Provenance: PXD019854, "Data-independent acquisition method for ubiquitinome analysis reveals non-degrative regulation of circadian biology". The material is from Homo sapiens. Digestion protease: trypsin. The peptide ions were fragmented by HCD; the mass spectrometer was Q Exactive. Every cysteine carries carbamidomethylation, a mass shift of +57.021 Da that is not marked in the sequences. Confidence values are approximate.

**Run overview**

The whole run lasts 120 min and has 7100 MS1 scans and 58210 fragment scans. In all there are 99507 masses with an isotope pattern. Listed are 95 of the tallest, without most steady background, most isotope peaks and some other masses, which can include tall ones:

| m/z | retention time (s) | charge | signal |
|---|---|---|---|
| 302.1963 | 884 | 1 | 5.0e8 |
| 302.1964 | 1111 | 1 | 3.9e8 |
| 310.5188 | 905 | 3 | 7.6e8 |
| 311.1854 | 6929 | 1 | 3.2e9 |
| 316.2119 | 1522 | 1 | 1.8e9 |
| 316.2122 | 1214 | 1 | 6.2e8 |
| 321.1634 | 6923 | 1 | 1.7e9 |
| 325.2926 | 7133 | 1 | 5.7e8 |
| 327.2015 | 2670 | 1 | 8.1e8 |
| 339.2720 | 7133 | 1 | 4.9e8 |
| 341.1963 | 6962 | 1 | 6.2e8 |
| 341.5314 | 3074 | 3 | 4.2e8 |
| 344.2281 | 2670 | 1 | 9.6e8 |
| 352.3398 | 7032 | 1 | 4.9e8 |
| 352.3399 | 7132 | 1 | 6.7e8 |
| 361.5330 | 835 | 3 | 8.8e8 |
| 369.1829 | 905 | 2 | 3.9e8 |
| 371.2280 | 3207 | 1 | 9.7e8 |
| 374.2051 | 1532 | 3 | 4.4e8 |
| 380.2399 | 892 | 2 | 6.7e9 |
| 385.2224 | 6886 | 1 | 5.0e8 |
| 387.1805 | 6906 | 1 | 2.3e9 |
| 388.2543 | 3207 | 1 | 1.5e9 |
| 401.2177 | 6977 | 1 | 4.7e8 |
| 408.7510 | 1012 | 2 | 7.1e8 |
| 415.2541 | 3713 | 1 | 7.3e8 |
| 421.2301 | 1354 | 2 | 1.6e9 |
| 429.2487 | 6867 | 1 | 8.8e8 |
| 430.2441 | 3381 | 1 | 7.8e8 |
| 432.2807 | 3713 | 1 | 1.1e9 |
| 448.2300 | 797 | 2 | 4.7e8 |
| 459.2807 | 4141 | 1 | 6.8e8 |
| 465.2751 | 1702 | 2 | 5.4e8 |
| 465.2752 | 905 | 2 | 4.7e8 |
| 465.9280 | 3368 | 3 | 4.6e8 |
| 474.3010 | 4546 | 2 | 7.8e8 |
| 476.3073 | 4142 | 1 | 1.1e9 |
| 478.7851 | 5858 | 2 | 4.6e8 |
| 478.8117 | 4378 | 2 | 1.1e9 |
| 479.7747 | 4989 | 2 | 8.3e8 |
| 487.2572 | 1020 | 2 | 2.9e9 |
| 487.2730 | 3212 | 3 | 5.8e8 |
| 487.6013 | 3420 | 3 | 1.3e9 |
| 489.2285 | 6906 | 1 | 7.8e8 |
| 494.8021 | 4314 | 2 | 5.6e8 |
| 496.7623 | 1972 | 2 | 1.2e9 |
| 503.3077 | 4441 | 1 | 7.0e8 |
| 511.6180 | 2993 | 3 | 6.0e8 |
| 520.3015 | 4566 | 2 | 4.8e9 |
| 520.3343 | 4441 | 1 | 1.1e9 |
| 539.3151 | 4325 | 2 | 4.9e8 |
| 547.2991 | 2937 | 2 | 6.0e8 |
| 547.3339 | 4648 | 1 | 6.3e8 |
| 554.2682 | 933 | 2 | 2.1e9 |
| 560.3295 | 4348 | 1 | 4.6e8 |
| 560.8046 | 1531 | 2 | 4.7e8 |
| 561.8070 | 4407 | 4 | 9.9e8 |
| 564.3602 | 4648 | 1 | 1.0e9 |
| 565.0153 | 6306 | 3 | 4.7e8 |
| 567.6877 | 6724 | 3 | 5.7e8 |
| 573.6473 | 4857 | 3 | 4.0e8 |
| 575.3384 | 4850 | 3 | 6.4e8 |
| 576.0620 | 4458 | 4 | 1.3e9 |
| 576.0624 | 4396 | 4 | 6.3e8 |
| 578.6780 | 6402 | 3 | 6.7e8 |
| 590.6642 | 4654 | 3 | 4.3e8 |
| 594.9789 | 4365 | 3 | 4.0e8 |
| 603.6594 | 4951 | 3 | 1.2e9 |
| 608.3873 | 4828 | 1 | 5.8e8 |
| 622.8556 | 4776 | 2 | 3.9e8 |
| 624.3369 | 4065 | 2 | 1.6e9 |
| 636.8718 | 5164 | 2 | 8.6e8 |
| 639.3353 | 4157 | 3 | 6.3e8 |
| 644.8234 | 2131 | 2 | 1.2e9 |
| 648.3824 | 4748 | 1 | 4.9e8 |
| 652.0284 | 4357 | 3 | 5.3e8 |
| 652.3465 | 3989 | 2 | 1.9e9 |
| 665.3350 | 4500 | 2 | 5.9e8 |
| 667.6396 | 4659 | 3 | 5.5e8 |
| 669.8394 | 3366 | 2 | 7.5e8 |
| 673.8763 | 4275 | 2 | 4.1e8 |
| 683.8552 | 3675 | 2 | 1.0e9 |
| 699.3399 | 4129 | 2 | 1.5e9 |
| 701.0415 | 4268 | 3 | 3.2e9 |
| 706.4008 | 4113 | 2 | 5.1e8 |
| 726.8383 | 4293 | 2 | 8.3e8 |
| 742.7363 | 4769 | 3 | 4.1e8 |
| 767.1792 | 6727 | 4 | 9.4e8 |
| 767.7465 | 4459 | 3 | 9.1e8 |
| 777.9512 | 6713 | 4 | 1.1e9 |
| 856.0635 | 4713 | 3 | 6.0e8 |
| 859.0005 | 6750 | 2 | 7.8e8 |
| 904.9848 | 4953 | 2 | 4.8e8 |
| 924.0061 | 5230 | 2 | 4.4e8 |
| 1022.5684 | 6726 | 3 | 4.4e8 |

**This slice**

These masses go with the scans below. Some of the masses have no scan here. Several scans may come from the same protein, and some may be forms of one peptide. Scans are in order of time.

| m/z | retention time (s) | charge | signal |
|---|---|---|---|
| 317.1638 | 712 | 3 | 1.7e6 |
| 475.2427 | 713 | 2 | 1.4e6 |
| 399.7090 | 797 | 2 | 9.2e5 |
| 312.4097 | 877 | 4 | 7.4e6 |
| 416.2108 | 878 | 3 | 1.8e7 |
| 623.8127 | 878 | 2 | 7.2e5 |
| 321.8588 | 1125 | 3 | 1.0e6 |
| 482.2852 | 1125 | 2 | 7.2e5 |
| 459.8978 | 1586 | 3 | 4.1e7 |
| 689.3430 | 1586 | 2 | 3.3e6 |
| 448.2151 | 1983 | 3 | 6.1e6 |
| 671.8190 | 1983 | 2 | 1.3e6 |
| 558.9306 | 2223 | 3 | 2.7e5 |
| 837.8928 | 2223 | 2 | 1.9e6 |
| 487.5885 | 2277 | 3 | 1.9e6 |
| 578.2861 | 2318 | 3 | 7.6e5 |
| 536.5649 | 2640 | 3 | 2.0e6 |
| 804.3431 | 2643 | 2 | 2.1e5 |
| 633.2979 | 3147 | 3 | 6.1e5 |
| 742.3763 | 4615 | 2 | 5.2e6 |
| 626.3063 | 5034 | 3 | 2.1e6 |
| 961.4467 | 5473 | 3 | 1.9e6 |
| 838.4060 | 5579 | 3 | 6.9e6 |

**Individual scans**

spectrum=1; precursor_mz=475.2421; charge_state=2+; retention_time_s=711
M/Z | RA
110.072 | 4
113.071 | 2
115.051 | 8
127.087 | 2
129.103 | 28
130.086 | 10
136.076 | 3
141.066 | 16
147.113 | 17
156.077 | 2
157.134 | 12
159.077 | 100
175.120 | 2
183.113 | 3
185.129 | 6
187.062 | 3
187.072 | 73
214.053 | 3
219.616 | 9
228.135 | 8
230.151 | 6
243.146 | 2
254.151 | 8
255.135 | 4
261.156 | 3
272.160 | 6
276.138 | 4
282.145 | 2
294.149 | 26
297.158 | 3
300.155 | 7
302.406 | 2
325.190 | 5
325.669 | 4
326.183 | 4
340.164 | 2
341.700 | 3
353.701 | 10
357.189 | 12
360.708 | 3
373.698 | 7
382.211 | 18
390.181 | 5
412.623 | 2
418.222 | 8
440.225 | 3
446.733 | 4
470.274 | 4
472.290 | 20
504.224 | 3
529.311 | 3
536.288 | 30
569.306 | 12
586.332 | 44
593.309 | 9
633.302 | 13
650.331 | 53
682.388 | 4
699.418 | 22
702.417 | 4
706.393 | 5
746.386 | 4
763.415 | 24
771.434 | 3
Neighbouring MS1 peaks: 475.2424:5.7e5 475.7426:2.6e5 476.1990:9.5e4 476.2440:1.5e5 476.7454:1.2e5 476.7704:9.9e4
Ion assignments:
a2	159.077
b2	187.072
y4	650.331
y4-CH4SO	586.332
y3	536.288
y1-H2O	129.103
y2	294.149
y5	763.415
y5-CH4SO	699.418
y3-CH4SO	472.290
y5²⁺	382.211
y1	147.113
y4-NH3	633.302
int NK(+114.04)	357.189
int AL-CO	157.134
y1-NH3	130.086
int LN	228.135
y5-NH3²⁺	373.698
b3	300.155
y2-CH4SO	230.151
int AL	185.129
a3	272.160
int K(+114.04)M(+15.99)	390.181
y2-H2O	276.138
int LNK(+114.04)	470.274
y5-NH3	746.386
y4²⁺	325.669
int NK(+114.04)M(+15.99)	504.224
b3-H2O	282.145
Likeliest peptide: DALNK(+114.04)M(+15.99)K
Certainty: almost certain
Could also be: -
From: Formin-binding protein 1-like (FNBP1L, Q5T0N5)

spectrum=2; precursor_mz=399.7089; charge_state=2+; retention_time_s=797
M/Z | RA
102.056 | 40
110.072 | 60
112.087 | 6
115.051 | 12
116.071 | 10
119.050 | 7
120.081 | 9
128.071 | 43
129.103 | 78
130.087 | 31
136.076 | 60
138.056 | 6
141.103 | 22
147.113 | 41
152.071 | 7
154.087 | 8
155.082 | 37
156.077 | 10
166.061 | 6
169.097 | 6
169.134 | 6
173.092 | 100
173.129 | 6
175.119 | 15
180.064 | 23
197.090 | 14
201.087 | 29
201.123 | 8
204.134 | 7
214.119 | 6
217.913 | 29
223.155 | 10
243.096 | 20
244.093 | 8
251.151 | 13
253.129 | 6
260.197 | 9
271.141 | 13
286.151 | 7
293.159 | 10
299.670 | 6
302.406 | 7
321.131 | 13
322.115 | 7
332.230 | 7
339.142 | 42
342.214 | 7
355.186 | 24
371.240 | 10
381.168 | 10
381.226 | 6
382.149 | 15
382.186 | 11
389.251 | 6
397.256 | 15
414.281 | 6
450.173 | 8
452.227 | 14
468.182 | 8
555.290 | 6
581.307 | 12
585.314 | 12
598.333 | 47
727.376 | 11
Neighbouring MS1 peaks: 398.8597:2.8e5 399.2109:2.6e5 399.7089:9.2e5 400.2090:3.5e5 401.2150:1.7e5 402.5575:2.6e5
Ion assignments: nothing assigned
Likeliest peptide: no confident match

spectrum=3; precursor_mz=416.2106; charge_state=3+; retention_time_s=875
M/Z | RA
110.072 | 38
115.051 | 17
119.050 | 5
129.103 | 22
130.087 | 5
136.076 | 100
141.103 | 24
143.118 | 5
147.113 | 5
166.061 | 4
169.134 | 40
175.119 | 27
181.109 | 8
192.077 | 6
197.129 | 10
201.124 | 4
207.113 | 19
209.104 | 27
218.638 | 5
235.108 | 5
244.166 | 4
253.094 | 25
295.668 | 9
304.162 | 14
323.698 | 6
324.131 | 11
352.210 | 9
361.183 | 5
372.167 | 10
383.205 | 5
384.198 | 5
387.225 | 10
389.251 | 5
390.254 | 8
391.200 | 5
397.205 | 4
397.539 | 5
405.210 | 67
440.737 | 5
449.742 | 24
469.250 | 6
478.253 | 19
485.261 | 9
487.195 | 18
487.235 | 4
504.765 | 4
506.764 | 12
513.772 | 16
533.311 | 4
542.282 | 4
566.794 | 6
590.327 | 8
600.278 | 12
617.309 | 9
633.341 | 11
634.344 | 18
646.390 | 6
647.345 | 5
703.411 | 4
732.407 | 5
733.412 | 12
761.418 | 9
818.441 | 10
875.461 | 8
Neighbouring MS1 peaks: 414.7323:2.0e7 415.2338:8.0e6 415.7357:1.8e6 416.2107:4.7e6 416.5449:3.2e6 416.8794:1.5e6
Ion assignments:
immonium Y	136.076
y3	405.210
immonium H	110.072
int AH	209.104
y1	175.119
int HD	253.094
a2	207.113
b4	487.195
y2	304.162
y7²⁺	506.764
b5	600.278
int AHD	324.131
b3	372.167
int AH-CO	181.109
y6	875.461
b2	235.108
y4	647.345
y8²⁺	542.282
Likeliest peptide: YAHDLK(+114.04)TER
Certainty: almost certain
Could also be: -
From: Formin-binding protein 1-like (FNBP1L, Q5T0N5)

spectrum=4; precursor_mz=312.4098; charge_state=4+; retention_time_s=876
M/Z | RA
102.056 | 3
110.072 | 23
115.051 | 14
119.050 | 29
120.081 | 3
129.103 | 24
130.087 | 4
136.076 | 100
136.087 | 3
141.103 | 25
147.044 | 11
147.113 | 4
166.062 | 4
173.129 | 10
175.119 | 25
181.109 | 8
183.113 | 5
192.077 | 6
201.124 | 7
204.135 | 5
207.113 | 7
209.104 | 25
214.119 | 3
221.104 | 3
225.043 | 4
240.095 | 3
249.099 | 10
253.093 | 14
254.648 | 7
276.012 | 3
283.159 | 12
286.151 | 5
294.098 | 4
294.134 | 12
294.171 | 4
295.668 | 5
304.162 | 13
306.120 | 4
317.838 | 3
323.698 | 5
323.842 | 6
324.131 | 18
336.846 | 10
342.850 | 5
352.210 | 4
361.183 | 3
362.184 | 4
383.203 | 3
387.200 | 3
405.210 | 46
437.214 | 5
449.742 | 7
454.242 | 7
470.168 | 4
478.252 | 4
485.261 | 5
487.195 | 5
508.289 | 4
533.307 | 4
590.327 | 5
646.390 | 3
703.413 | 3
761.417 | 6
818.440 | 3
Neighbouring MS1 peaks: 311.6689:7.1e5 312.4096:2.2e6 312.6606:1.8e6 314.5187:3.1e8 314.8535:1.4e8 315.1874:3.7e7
The same neutral mass as scan 3, in a different charge state and at about the same time. Recurring here: that scan's b4, y1, y2 and y3.
Ion assignments:
immonium Y	136.076
y3	405.210
y1	175.119
immonium H	110.072
int AHD	324.131
y2	304.162
a2	207.113
b4	487.195
int AHDL	437.214
y2-H2O	286.151
y3-H2O	387.200
immonium E	102.056
Likeliest peptide: YAHDLK(+114.04)TER
Certainty: highly likely
Could also be: -
From: Formin-binding protein 1-like (FNBP1L, Q5T0N5)

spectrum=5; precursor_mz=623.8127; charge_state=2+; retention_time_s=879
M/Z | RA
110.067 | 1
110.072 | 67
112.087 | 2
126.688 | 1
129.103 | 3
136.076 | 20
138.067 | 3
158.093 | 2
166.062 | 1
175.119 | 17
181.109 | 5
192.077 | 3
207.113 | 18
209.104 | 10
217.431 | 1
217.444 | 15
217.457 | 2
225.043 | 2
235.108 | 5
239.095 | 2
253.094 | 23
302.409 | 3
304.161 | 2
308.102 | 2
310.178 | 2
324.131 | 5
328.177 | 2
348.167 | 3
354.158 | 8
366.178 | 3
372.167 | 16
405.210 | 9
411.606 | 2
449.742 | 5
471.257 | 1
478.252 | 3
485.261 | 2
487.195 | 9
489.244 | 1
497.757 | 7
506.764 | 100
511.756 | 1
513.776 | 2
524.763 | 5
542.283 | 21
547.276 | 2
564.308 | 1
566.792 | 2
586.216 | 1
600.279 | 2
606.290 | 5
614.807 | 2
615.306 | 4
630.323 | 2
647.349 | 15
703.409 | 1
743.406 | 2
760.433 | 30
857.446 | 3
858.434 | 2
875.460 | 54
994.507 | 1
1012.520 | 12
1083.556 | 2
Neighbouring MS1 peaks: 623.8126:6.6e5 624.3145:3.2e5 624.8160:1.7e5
The same neutral mass as scan 4, at another charge and at about the same time. Recurring here: scan 4's b4, y1, y2 and y3.
Ion assignments:
y7²⁺	506.764
immonium H	110.072
y6	875.460
y5	760.433
int HD	253.094
y8²⁺	542.283
immonium Y	136.076
a2	207.113
y1	175.119
b3	372.167
y4	647.349
y7	1012.520
int AH	209.104
b4	487.195
y3	405.210
b3-H2O	354.158
y7-H2O²⁺	497.757
b2	235.108
int AH-CO	181.109
int AHD	324.131
precursor-NH3²⁺	615.306
y6-H2O	857.446
int HDL	366.178
immonium R-NH3	112.087
y6-NH3	858.434
y2	304.161
y5-NH3	743.406
precursor-H2O²⁺	614.807
y8	1083.556
b5	600.279
y4-NH3	630.323
y1-NH3	158.093
y7-H2O	994.507
int DLK(+114.04)	471.257
Likeliest peptide: YAHDLK(+114.04)TER
Certainty: almost certain
Could also be: -
From: Formin-binding protein 1-like (FNBP1L, Q5T0N5)

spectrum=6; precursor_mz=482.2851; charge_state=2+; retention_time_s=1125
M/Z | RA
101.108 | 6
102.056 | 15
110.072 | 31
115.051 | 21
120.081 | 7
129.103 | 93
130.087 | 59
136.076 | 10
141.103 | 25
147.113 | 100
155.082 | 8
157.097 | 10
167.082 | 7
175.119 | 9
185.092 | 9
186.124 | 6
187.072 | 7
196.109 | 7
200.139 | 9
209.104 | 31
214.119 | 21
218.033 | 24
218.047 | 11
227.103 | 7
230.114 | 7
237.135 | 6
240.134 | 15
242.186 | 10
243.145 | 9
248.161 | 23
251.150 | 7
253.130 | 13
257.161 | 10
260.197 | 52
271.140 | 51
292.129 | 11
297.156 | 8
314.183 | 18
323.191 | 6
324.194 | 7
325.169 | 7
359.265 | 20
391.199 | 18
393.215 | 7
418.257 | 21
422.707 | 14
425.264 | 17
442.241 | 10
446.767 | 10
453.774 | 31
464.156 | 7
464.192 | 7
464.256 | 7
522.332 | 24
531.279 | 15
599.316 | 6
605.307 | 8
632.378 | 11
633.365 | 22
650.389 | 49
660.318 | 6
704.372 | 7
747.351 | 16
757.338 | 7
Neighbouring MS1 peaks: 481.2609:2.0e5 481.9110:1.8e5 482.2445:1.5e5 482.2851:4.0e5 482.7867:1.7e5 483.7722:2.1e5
Ion assignments:
y1	147.113
y1-H2O	129.103
y1-NH3	130.087
y2	260.197
y5	650.389
y4	522.332
y5-NH3	633.365
y3	359.265
b2	314.183
int QYV	391.199
y2-H2O	242.186
b3	442.241
y6²⁺	446.767
immonium Y	136.076
b2-NH3	297.156
b4	605.307
b5	704.372
immonium K	101.108
Likeliest peptide: AK(+114.04)QYVLK
Certainty: almost certain
Could also be: -
From: E3 ubiquitin-protein ligase DTX3L (DTX3L, Q8TDB6)

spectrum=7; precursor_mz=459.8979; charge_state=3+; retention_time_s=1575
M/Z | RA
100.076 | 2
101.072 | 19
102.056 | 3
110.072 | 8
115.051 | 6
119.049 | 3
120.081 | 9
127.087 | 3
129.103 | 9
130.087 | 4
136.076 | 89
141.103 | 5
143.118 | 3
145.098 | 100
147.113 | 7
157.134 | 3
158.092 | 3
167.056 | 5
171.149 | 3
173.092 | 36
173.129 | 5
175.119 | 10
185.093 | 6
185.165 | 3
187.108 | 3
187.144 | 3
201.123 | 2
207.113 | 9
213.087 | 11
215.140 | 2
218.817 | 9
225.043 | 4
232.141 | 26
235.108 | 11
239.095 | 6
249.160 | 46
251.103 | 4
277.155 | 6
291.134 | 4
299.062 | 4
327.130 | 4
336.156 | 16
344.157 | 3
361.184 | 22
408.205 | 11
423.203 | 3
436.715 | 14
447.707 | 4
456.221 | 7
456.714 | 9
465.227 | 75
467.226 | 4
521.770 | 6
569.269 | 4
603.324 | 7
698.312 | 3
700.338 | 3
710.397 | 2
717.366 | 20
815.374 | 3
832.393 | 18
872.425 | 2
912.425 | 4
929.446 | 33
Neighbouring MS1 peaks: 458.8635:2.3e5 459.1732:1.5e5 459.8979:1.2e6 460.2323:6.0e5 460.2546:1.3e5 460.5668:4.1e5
Ion assignments:
a2	145.098
immonium Y	136.076
y7²⁺	465.227
int YL-CO	249.160
b2	173.092
y7	929.446
y2	232.141
y3	361.184
y5	717.366
y6	832.393
b3	336.156
int PD	213.087
int AY	235.108
y1	175.119
int AY-CO	207.113
y7-NH3²⁺	456.714
y7-H2O²⁺	456.221
y4	603.324
y8²⁺	521.770
int YL	277.155
int PD-CO	185.093
y7-NH3	912.425
int PDN	327.130
int PDNK(+114.04)	569.269
y5-NH3	700.338
immonium E	102.056
int PDNK(+114.04)E	698.312
y1-NH3	158.092
y3-NH3	344.157
y6-NH3	815.374
Likeliest peptide: TAYLPDNK(+114.04)EGR
Certainty: almost certain
Could also be: -
From: E3 ubiquitin-protein ligase DTX3L (DTX3L, Q8TDB6)

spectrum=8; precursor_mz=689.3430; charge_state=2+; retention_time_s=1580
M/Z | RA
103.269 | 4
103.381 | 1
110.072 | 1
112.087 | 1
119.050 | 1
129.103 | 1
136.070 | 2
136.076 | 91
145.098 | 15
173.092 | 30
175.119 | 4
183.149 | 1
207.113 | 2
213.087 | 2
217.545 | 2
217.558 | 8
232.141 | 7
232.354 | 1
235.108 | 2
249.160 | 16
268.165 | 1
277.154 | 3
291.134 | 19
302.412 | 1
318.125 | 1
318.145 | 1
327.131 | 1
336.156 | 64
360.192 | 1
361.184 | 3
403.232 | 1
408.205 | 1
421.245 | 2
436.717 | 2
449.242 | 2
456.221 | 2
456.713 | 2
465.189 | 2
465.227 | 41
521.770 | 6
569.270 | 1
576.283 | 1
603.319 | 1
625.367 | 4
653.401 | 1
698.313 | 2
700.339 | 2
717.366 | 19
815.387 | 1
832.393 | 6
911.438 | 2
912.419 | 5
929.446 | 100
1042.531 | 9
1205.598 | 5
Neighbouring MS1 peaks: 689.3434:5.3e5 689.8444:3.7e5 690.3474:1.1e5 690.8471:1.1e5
The same neutral mass as scan 7, at another charge and at about the same time. The peaks in common include scan 7's y2, y3, y4, y5, y6, y7, y7²⁺ and y8²⁺.
Ion assignments:
y7	929.446
immonium Y	136.076
b3	336.156
y7²⁺	465.227
b2	173.092
y5	717.366
int YL-CO	249.160
a2	145.098
y8	1042.531
y2	232.141
y8²⁺	521.770
y6	832.393
y9	1205.598
y7-NH3	912.419
y1	175.119
int YL	277.154
y3	361.184
y7-NH3²⁺	456.713
a4	421.245
int AY	235.108
y7-H2O²⁺	456.221
b4	449.242
y5-NH3	700.339
y7-H2O	911.438
int PD	213.087
int PDNK(+114.04)E	698.313
int AY-CO	207.113
int PDN	327.131
y4	603.319
immonium R-NH3	112.087
b3-H2O	318.145
int PDNK(+114.04)	569.270
Likeliest peptide: TAYLPDNK(+114.04)EGR
Certainty: almost certain
Could also be: -
From: E3 ubiquitin-protein ligase DTX3L (DTX3L, Q8TDB6)

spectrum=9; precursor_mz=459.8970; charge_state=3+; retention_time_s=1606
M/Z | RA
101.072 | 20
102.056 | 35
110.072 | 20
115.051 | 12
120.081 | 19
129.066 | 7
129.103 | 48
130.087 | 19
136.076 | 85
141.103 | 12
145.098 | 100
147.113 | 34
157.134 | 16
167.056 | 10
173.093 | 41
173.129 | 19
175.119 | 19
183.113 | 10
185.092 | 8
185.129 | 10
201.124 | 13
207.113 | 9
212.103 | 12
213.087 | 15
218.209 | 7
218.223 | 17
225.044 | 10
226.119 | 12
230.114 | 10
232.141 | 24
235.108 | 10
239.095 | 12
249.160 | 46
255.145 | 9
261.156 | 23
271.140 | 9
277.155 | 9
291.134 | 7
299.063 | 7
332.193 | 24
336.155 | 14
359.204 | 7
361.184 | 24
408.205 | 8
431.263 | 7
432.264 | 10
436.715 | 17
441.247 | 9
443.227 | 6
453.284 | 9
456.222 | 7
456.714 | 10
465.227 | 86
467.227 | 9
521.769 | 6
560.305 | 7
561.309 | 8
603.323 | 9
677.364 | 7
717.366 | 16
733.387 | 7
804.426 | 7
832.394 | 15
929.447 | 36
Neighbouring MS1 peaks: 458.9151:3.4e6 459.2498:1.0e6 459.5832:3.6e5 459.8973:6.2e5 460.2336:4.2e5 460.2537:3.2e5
Same neutral mass as scan 8, in a different charge state and at about the same time. The peaks in common include that scan's y2, y3, y4, y5, y6, y7, y7²⁺ and y8²⁺.
Ion assignments:
a2	145.098
y7²⁺	465.227
immonium Y	136.076
int YL-CO	249.160
b2	173.093
y7	929.447
immonium E	102.056
y2	232.141
y3	361.184
y1	175.119
y5	717.366
int PD	213.087
y6	832.394
b3	336.155
int AY	235.108
y7-NH3²⁺	456.714
int AY-CO	207.113
int YL	277.155
y4	603.323
int PD-CO	185.092
y7-H2O²⁺	456.222
y8²⁺	521.769
Likeliest peptide: TAYLPDNK(+114.04)EGR
Certainty: almost certain
Could also be: -
From: E3 ubiquitin-protein ligase DTX3L (DTX3L, Q8TDB6)

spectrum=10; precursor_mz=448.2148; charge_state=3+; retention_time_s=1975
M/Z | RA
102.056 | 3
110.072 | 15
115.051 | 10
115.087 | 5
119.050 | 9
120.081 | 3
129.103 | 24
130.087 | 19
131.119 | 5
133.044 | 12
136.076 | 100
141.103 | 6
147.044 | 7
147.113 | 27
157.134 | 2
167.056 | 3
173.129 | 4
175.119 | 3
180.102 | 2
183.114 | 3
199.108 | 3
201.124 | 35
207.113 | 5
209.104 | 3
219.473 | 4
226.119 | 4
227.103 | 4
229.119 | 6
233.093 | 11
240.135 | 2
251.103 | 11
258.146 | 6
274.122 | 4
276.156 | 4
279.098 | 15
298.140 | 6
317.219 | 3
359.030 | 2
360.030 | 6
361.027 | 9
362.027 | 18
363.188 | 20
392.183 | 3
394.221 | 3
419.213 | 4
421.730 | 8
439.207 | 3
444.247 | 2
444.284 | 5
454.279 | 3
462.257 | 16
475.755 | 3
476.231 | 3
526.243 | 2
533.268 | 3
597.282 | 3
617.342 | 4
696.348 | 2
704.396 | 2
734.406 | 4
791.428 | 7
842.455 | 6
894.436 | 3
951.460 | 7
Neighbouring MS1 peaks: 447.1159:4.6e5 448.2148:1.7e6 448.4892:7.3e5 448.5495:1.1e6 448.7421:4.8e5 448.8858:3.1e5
Ion assignments:
immonium Y	136.076
int DI-CO	201.124
y1	147.113
y1-H2O	129.103
y3	363.188
y1-NH3	130.087
y4	462.257
b2	279.098
immonium C(cam)	133.044
a2	251.103
y6	791.428
y7	951.460
y2-H2O	258.146
int DI	229.119
y2	276.156
int IC	274.122
y7²⁺	476.231
immonium E	102.056
b3	392.183
y4-H2O	444.247
y5	704.396
Likeliest peptide: YDICSK(+114.04)VSEK
Certainty: almost certain
Could also be: -
From: E3 ubiquitin-protein ligase DTX3L (DTX3L, Q8TDB6)

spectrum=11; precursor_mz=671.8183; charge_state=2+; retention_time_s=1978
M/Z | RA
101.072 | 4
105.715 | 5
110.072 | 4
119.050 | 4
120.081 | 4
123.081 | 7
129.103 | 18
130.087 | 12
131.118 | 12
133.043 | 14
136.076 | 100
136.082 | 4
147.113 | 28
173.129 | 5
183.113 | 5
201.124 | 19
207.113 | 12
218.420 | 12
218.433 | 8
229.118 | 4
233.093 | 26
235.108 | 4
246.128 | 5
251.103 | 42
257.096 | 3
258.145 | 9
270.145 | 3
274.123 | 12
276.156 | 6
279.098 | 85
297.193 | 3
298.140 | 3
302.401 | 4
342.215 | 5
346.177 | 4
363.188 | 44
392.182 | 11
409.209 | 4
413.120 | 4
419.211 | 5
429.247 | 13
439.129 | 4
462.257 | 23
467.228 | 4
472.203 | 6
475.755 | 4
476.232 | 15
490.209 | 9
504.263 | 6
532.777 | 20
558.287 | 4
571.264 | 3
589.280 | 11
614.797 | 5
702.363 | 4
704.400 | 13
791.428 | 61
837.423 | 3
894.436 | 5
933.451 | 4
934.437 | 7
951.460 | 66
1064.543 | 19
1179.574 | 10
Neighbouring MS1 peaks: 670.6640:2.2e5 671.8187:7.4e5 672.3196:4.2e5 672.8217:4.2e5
The same neutral mass as scan 10, in a different charge state and at about the same time. Shared peaks include that scan's y1, y2, y3, y4, y5, y6, y7 and y7²⁺.
Ion assignments:
immonium Y	136.076
b2	279.098
y7	951.460
y6	791.428
y3	363.188
a2	251.103
y1	147.113
y4	462.257
y8²⁺	532.777
int DI-CO	201.124
y8	1064.543
y1-H2O	129.103
y7²⁺	476.232
immonium C(cam)	133.043
y5	704.400
int SK(+114.04)V	429.247
y1-NH3	130.087
int IC	274.123
b3	392.182
int CSK(+114.04)V	589.280
y9	1179.574
y2-H2O	258.145
int CSK(+114.04)	490.209
y7-NH3	934.437
y2	276.156
int K(+114.04)V	342.215
int IC-CO	246.128
int K(+114.04)VSE	558.287
y7-H2O²⁺	467.228
int DI	229.118
y7-H2O	933.451
Likeliest peptide: YDICSK(+114.04)VSEK
Certainty: almost certain
Could also be: -
From: E3 ubiquitin-protein ligase DTX3L (DTX3L, Q8TDB6)

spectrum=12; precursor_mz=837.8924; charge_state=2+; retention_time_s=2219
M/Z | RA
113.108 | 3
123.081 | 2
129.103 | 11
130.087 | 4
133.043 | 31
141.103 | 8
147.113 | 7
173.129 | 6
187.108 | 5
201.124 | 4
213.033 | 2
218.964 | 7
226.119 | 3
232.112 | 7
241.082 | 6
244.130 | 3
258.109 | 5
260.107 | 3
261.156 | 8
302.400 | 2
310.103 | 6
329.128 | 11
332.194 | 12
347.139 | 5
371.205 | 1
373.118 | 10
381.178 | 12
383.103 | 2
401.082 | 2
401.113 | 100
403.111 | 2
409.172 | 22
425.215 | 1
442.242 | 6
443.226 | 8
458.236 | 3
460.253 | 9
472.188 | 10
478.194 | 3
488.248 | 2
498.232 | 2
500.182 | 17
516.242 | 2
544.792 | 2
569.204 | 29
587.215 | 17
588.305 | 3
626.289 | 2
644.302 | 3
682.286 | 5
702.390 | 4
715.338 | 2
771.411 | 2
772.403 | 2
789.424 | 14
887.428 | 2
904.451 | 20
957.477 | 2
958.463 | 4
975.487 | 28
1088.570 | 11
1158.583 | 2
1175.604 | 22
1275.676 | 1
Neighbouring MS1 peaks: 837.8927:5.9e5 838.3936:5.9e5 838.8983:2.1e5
Ion assignments:
b3	401.113
immonium C(cam)	133.043
b5-H2O	569.204
y8	975.487
y10	1175.604
y7	904.451
b5	587.215
b4	500.182
y6	789.424
y3	332.194
y1-H2O	129.103
int CVS-H2O	329.128
y9	1088.570
a4	472.188
a3	373.118
y4	460.253
y2	261.156
y4-NH3	443.226
int CV-CO	232.112
y1	147.113
b2	241.082
y4-H2O	442.242
int SL-CO	173.129
b6-H2O	682.286
int CVS	347.139
int VS	187.108
y8-NH3	958.463
y1-NH3	130.087
int SL	201.124
y5	702.390
int CV	260.107
y2-NH3	244.130
y10²⁺	588.305
int SK(+114.04)Q	458.236
y7-NH3	887.428
y10-NH3	1158.583
b3-H2O	383.103
y6-NH3	772.403
y8-H2O	957.477
y8²⁺	488.248
int ADSK(+114.04)	516.242
y6-H2O	771.411
y9²⁺	544.792
int K(+114.04)Q	371.205
Likeliest peptide: (-17.03)-QECVSLADSK(+114.04)QANK
Certainty: almost certain
Could also be: -
From: E3 ubiquitin-protein ligase DTX3L (DTX3L, Q8TDB6)

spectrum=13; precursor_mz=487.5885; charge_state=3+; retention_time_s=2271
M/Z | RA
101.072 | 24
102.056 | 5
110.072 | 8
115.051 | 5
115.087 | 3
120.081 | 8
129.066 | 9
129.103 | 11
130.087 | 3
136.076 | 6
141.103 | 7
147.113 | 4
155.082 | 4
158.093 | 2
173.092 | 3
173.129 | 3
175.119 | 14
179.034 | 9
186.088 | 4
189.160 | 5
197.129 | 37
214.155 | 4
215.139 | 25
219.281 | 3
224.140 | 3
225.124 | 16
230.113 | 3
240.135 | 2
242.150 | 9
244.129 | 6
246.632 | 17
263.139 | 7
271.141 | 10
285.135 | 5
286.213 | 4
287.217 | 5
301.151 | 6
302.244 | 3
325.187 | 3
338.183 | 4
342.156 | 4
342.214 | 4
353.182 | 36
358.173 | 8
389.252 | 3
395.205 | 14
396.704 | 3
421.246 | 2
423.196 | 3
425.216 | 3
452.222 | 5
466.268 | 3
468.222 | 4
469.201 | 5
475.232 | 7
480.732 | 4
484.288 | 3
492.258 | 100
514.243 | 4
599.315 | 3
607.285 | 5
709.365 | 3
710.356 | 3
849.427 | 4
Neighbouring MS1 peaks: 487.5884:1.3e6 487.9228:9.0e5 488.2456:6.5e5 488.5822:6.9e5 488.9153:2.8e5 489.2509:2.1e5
Ion assignments:
y4	492.258
b3-H2O	353.182
a2	215.139
immonium Q	101.072
y4²⁺	246.632
b2-H2O	225.124
y1	175.119
y3	395.205
int IQ	242.150
int K(+114.04)D	358.173
y4-NH3	475.232
immonium Y	136.076
y5	607.285
a1	102.056
y2	338.183
y6	849.427
y7-NH3²⁺	480.732
int PG	155.082
int IQ-CO	214.155
int LQK(+114.04)D	599.315
y6²⁺	425.216
b4-H2O	466.268
int LQK(+114.04)	484.288
y1-NH3	158.093
Likeliest peptide: EIQLQK(+114.04)DPGYR
Certainty: almost certain
Could also be: -
From: Isoform 2 of Cyclin-dependent kinase 18 (CDK18, Q07002-3) (or a close relative)

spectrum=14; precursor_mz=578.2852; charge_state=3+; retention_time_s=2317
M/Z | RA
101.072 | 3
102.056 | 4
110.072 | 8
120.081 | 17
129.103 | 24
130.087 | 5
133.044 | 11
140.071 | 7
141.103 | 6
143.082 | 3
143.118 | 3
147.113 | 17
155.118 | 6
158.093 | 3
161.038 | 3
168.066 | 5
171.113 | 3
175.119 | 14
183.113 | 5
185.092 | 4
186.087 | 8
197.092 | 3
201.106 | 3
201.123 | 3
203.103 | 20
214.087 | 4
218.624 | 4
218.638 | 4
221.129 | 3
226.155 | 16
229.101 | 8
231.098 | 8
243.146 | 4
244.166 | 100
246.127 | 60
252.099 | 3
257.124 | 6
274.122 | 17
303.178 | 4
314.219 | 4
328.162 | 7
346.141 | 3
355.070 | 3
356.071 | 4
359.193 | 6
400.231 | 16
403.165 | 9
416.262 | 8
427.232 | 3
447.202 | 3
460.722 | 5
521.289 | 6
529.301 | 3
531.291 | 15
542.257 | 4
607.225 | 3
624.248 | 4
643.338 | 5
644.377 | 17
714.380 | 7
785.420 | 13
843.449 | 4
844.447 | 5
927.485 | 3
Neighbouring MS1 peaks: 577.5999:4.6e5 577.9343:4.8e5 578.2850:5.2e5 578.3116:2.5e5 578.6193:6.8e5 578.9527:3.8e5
Ion assignments:
y2	244.166
a2	246.127
y1-H2O	129.103
y1	147.113
b2	274.122
y2-H2O	226.155
y8	785.420
a1	133.044
b3	403.165
int AN	186.087
int AANA	328.162
y7	714.380
y3	359.193
int AAN	257.124
y1-NH3	130.087
y6	643.338
immonium E	102.056
int GM(+15.99)K(+114.04)	447.202
int AN-CO	158.093
int AA	143.082
y5	529.301
int VA-CO	143.118
int VA	171.113
b5	607.225
Likeliest peptide: CLEGM(+15.99)K(+114.04)VAANAVDPK
Certainty: almost certain
Could also be: -
From: Cdc42-interacting protein 4 (TRIP10, Q15642)

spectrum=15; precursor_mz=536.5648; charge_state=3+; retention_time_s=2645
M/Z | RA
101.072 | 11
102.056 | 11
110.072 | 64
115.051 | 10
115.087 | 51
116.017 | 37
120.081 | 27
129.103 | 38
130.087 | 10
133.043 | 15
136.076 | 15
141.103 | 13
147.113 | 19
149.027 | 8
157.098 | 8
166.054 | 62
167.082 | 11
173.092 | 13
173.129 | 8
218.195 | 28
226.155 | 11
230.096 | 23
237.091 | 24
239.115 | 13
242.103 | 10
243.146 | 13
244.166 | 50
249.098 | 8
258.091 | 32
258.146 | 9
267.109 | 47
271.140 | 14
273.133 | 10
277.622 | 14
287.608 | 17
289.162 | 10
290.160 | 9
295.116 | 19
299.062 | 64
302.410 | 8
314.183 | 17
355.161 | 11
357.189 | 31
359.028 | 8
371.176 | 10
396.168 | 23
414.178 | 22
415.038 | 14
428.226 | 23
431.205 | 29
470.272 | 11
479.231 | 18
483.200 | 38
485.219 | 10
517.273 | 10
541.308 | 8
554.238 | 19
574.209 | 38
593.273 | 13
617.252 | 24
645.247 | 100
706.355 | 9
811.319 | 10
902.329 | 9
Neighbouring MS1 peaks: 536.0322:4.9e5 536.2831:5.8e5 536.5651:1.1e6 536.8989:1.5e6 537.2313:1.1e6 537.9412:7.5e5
Ion assignments:
b5	645.247
immonium H	110.072
y1	166.054
b2	267.109
b4	574.209
immonium F	120.081
y2	237.091
a5	617.252
int NK(+114.04)A	428.226
b3-H2O	396.168
b3	414.178
y3	479.231
b4²⁺	287.608
immonium C(cam)	133.043
y4	593.273
y2-CH4SO	173.092
a2	239.115
immonium E	102.056
int INK(+114.04)	470.272
int PCI	371.176
int PCIN	485.219
b7	902.329
y5	706.355
int INK(+114.04)A	541.308
b2-H2O	249.098
Likeliest peptide: HEFCAPCINK(+114.04)AM(+15.99)
Certainty: almost certain
Could also be: -
From: E3 ubiquitin-protein ligase DTX3L (DTX3L, Q8TDB6)

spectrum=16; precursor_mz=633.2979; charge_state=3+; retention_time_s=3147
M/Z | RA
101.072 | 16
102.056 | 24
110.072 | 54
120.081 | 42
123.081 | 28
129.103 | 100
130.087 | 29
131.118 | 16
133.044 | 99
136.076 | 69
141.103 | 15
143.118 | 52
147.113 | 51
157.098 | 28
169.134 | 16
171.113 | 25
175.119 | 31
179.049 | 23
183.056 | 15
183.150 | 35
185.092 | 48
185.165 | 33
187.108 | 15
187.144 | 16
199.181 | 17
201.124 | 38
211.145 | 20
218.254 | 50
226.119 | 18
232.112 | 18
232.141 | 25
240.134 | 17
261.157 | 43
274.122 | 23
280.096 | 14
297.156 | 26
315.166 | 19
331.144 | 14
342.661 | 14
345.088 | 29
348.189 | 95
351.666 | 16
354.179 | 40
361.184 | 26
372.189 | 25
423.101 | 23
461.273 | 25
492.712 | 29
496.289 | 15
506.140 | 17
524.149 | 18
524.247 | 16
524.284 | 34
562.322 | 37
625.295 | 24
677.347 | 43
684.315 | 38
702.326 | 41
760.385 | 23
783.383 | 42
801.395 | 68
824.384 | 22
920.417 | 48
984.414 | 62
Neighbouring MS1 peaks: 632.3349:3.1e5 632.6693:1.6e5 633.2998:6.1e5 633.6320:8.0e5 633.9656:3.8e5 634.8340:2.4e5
Ion assignments:
y1-H2O	129.103
immonium C(cam)	133.044
y3	348.189
b6	801.395
y8	984.414
y1	147.113
y8-CH4SO	920.417
y2	261.157
y6	677.347
b6-H2O	783.383
b5	702.326
b2-H2O	354.179
b5-H2O	684.315
y5	562.322
b4-H2O	524.284
y1-NH3	130.087
y8²⁺	492.712
int ISN-H2O	297.156
y4	461.273
b2	372.189
a1	102.056
int CM(+15.99)D	423.101
y7-CH4SO	760.385
y7	824.384
int ISN	315.166
int CM(+15.99)DT	524.149
b5²⁺	351.666
b5-H2O²⁺	342.661
int GIC	331.144
Likeliest peptide: EK(+114.04)GICVICM(+15.99)DTISNK
Certainty: almost certain
Could also be: -
From: E3 ubiquitin-protein ligase DTX3L (DTX3L, Q8TDB6)

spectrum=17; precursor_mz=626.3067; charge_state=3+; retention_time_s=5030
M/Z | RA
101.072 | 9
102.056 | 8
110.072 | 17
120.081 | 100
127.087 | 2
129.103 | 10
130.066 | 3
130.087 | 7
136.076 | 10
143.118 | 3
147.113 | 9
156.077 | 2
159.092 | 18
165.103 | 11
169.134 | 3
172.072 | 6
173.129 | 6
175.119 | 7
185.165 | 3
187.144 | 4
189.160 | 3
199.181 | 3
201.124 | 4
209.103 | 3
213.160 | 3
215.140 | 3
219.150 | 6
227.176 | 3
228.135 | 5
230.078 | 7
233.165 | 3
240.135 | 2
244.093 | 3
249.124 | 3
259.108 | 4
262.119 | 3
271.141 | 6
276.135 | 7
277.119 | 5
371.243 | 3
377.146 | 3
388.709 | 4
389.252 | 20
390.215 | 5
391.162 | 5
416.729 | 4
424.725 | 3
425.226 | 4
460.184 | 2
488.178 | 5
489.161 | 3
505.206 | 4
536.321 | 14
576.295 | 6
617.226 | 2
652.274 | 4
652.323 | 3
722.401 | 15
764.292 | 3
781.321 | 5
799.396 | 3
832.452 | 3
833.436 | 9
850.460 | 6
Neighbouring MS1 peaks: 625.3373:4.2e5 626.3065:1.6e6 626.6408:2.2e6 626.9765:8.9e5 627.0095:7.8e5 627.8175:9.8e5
Ion assignments:
immonium F	120.081
y2	389.252
immonium W	159.092
y4	722.401
y3	536.321
y1-H2O	129.103
y5-NH3	833.436
immonium Q	101.072
y1	147.113
immonium E	102.056
b2	276.135
int DN	230.078
y1-NH3	130.087
int WFK(+114.04)	576.295
y5	850.460
b3	391.162
int FE	277.119
b4-NH3	488.178
b6	781.321
int FK(+114.04)	390.215
int VQ	228.135
b4	505.206
b5	652.274
b2-NH3	259.108
b6-NH3	764.292
int DNF	377.146
int FE-CO	249.124
int NF	262.119
y2-H2O	371.243
int QD	244.093
Likeliest peptide: FQDNFEFVQWFK(+114.04)K
Certainty: almost certain
Could also be: -
From: Microtubule-associated protein RP/EB family member 1 (MAPRE1, Q15691)

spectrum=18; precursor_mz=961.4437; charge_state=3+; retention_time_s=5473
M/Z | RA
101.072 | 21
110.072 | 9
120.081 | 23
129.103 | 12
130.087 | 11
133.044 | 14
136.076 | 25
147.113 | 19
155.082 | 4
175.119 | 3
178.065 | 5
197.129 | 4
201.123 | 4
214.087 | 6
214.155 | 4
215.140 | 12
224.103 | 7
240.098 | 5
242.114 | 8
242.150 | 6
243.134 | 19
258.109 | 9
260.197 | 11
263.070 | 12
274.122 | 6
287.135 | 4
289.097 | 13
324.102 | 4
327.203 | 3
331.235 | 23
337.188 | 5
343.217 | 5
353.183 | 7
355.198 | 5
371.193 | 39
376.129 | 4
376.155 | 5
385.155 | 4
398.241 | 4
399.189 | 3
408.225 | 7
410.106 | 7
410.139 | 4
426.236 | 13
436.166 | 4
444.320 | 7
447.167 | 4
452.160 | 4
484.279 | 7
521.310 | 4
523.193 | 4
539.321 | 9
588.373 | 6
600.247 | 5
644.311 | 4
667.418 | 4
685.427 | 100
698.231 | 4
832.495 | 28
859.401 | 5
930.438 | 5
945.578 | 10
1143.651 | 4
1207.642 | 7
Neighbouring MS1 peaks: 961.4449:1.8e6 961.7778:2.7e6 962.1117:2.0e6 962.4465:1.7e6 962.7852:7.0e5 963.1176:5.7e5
Ion assignments:
y7	685.427
b3	371.193
y8	832.495
immonium Y	136.076
immonium F	120.081
y3	331.235
immonium Q	101.072
y1	147.113
b2	243.134
immonium C(cam)	133.044
int CQ	289.097
int PGSIA	426.236
int M(+15.99)D	263.070
a2	215.140
y1-H2O	129.103
y2	260.197
y1-NH3	130.087
y9	945.578
int PGSIAL	539.321
int EQ	258.109
int PGS	242.114
int PGS-H2O	224.103
y4	444.320
b3-H2O	353.183
b4	484.279
int M(+15.99)DM(+15.99)	410.106
y11	1207.642
int LC	274.122
y6	588.373
int QL	242.150
int EQ-H2O	240.098
b8	859.401
int PGSI	355.198
int DM(+15.99)L	376.155
b9	930.438
y7²⁺	343.217
int PG	155.082
int QL-CO	214.155
int FM(+15.99)D	410.139
int SI	201.123
b5	644.311
int CSGA	376.129
int CQF	436.166
int SGAA	287.135
int YC	324.102
y7-H2O	667.418
int YCQ	452.160
y11-CH4SO	1143.651
int M(+15.99)DM(+15.99)L	523.193
Likeliest peptide: IEQLCSGAAYCQFM(+15.99)DM(+15.99)LFPGSIALK
Certainty: almost certain
Could also be: -
From: Microtubule-associated protein RP/EB family member 1 (MAPRE1, Q15691)

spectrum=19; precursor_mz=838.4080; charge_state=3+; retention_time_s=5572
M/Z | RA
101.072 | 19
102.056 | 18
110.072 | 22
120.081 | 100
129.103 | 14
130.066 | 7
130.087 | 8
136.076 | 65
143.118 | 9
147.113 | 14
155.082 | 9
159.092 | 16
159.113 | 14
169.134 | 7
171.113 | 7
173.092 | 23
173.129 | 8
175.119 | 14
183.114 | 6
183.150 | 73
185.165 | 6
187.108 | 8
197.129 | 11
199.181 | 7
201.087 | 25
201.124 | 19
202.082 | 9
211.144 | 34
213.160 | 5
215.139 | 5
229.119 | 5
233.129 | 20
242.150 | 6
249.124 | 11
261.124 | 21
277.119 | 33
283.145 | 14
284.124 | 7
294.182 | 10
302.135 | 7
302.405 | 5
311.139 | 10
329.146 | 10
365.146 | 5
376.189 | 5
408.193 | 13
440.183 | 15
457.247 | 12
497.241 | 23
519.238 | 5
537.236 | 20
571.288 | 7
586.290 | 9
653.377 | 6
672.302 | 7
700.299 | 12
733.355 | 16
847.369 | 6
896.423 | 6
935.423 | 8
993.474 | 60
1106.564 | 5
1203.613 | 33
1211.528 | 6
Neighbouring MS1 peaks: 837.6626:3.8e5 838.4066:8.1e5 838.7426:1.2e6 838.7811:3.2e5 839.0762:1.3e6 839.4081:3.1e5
Ion assignments:
immonium F	120.081
int PL-CO	183.150
immonium Y	136.076
y7	993.474
int PL	211.144
int FE	277.119
y9	1203.613
b2	201.087
a2	173.092
y7²⁺	497.241
int PY	261.124
int PY-CO	233.129
int PYFE	537.236
immonium Q	101.072
int EV-CO	201.124
immonium E	102.056
y5	733.355
int YFE	440.183
y1-H2O	129.103
y1	147.113
int PYF	408.193
int PYFEY	700.299
y3	457.247
int FE-CO	249.124
int VP	197.129
b3	329.146
y2	294.182
b3-H2O	311.139
y4	586.290
int SN	202.082
b7	935.423
y1-NH3	130.087
b4	571.288
int VP-CO	169.134
y6	896.423
b9	1211.528
int PYFEYF	847.369
int SNY	365.146
int FEV	376.189
int EV	229.119
y8	1106.564
Likeliest peptide: AEQK(+114.04)SNYFEVPLPYFEYFK
Certainty: almost certain
Could also be: -
From: E3 ubiquitin-protein ligase DTX3L (DTX3L, Q8TDB6)

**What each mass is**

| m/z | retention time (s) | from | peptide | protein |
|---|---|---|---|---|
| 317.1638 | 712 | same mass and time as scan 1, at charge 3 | DALNK(+114.04)M(+15.99)K | FNBP1L |
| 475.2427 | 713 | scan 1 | DALNK(+114.04)M(+15.99)K | FNBP1L |
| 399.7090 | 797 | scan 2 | unassigned | - |
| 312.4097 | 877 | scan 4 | YAHDLK(+114.04)TER | FNBP1L |
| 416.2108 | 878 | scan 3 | YAHDLK(+114.04)TER | FNBP1L |
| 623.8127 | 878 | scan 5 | YAHDLK(+114.04)TER | FNBP1L |
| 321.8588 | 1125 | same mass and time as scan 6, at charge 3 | AK(+114.04)QYVLK | DTX3L |
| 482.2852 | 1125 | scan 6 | AK(+114.04)QYVLK | DTX3L |
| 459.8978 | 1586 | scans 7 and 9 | TAYLPDNK(+114.04)EGR | DTX3L |
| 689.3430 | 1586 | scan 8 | TAYLPDNK(+114.04)EGR | DTX3L |
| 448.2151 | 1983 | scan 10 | YDICSK(+114.04)VSEK | DTX3L |
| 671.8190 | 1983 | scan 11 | YDICSK(+114.04)VSEK | DTX3L |
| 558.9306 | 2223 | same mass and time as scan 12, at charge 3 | (-17.03)-QECVSLADSK(+114.04)QANK | DTX3L |
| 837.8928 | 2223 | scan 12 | (-17.03)-QECVSLADSK(+114.04)QANK | DTX3L |
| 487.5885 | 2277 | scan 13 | EIQLQK(+114.04)DPGYR | CDK18 (or a close relative) |
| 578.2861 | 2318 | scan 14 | CLEGM(+15.99)K(+114.04)VAANAVDPK | TRIP10 |
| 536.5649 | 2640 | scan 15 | HEFCAPCINK(+114.04)AM(+15.99) | DTX3L |
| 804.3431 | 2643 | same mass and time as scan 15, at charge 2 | HEFCAPCINK(+114.04)AM(+15.99) | DTX3L |
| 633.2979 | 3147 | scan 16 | EK(+114.04)GICVICM(+15.99)DTISNK | DTX3L |
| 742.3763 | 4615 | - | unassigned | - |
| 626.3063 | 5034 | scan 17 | FQDNFEFVQWFK(+114.04)K | MAPRE1 |
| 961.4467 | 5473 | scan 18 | IEQLCSGAAYCQFM(+15.99)DM(+15.99)LFPGSIALK | MAPRE1 |
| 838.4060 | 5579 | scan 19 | AEQK(+114.04)SNYFEVPLPYFEYFK | DTX3L |

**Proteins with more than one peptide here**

- Scans 1, 3, 4 and 5: 2 peptides of Formin-binding protein 1-like (FNBP1L, Q5T0N5). These scans cover residues 104-112 and 426-432 of its 605 residues.
- Scans 6, 7, 8, 9, 10, 11, 12, 15, 16 and 19: 7 peptides of E3 ubiquitin-protein ligase DTX3L (DTX3L, Q8TDB6). These scans cover residues 229-247, 307-320, 403-412, 502-508, 557-571, 579-590 and 661-671 of its 740 residues.
- Scans 17 and 18: 2 peptides of Microtubule-associated protein RP/EB family member 1 (MAPRE1, Q15691). These scans cover residues 35-59 and 101-113 of its 268 residues.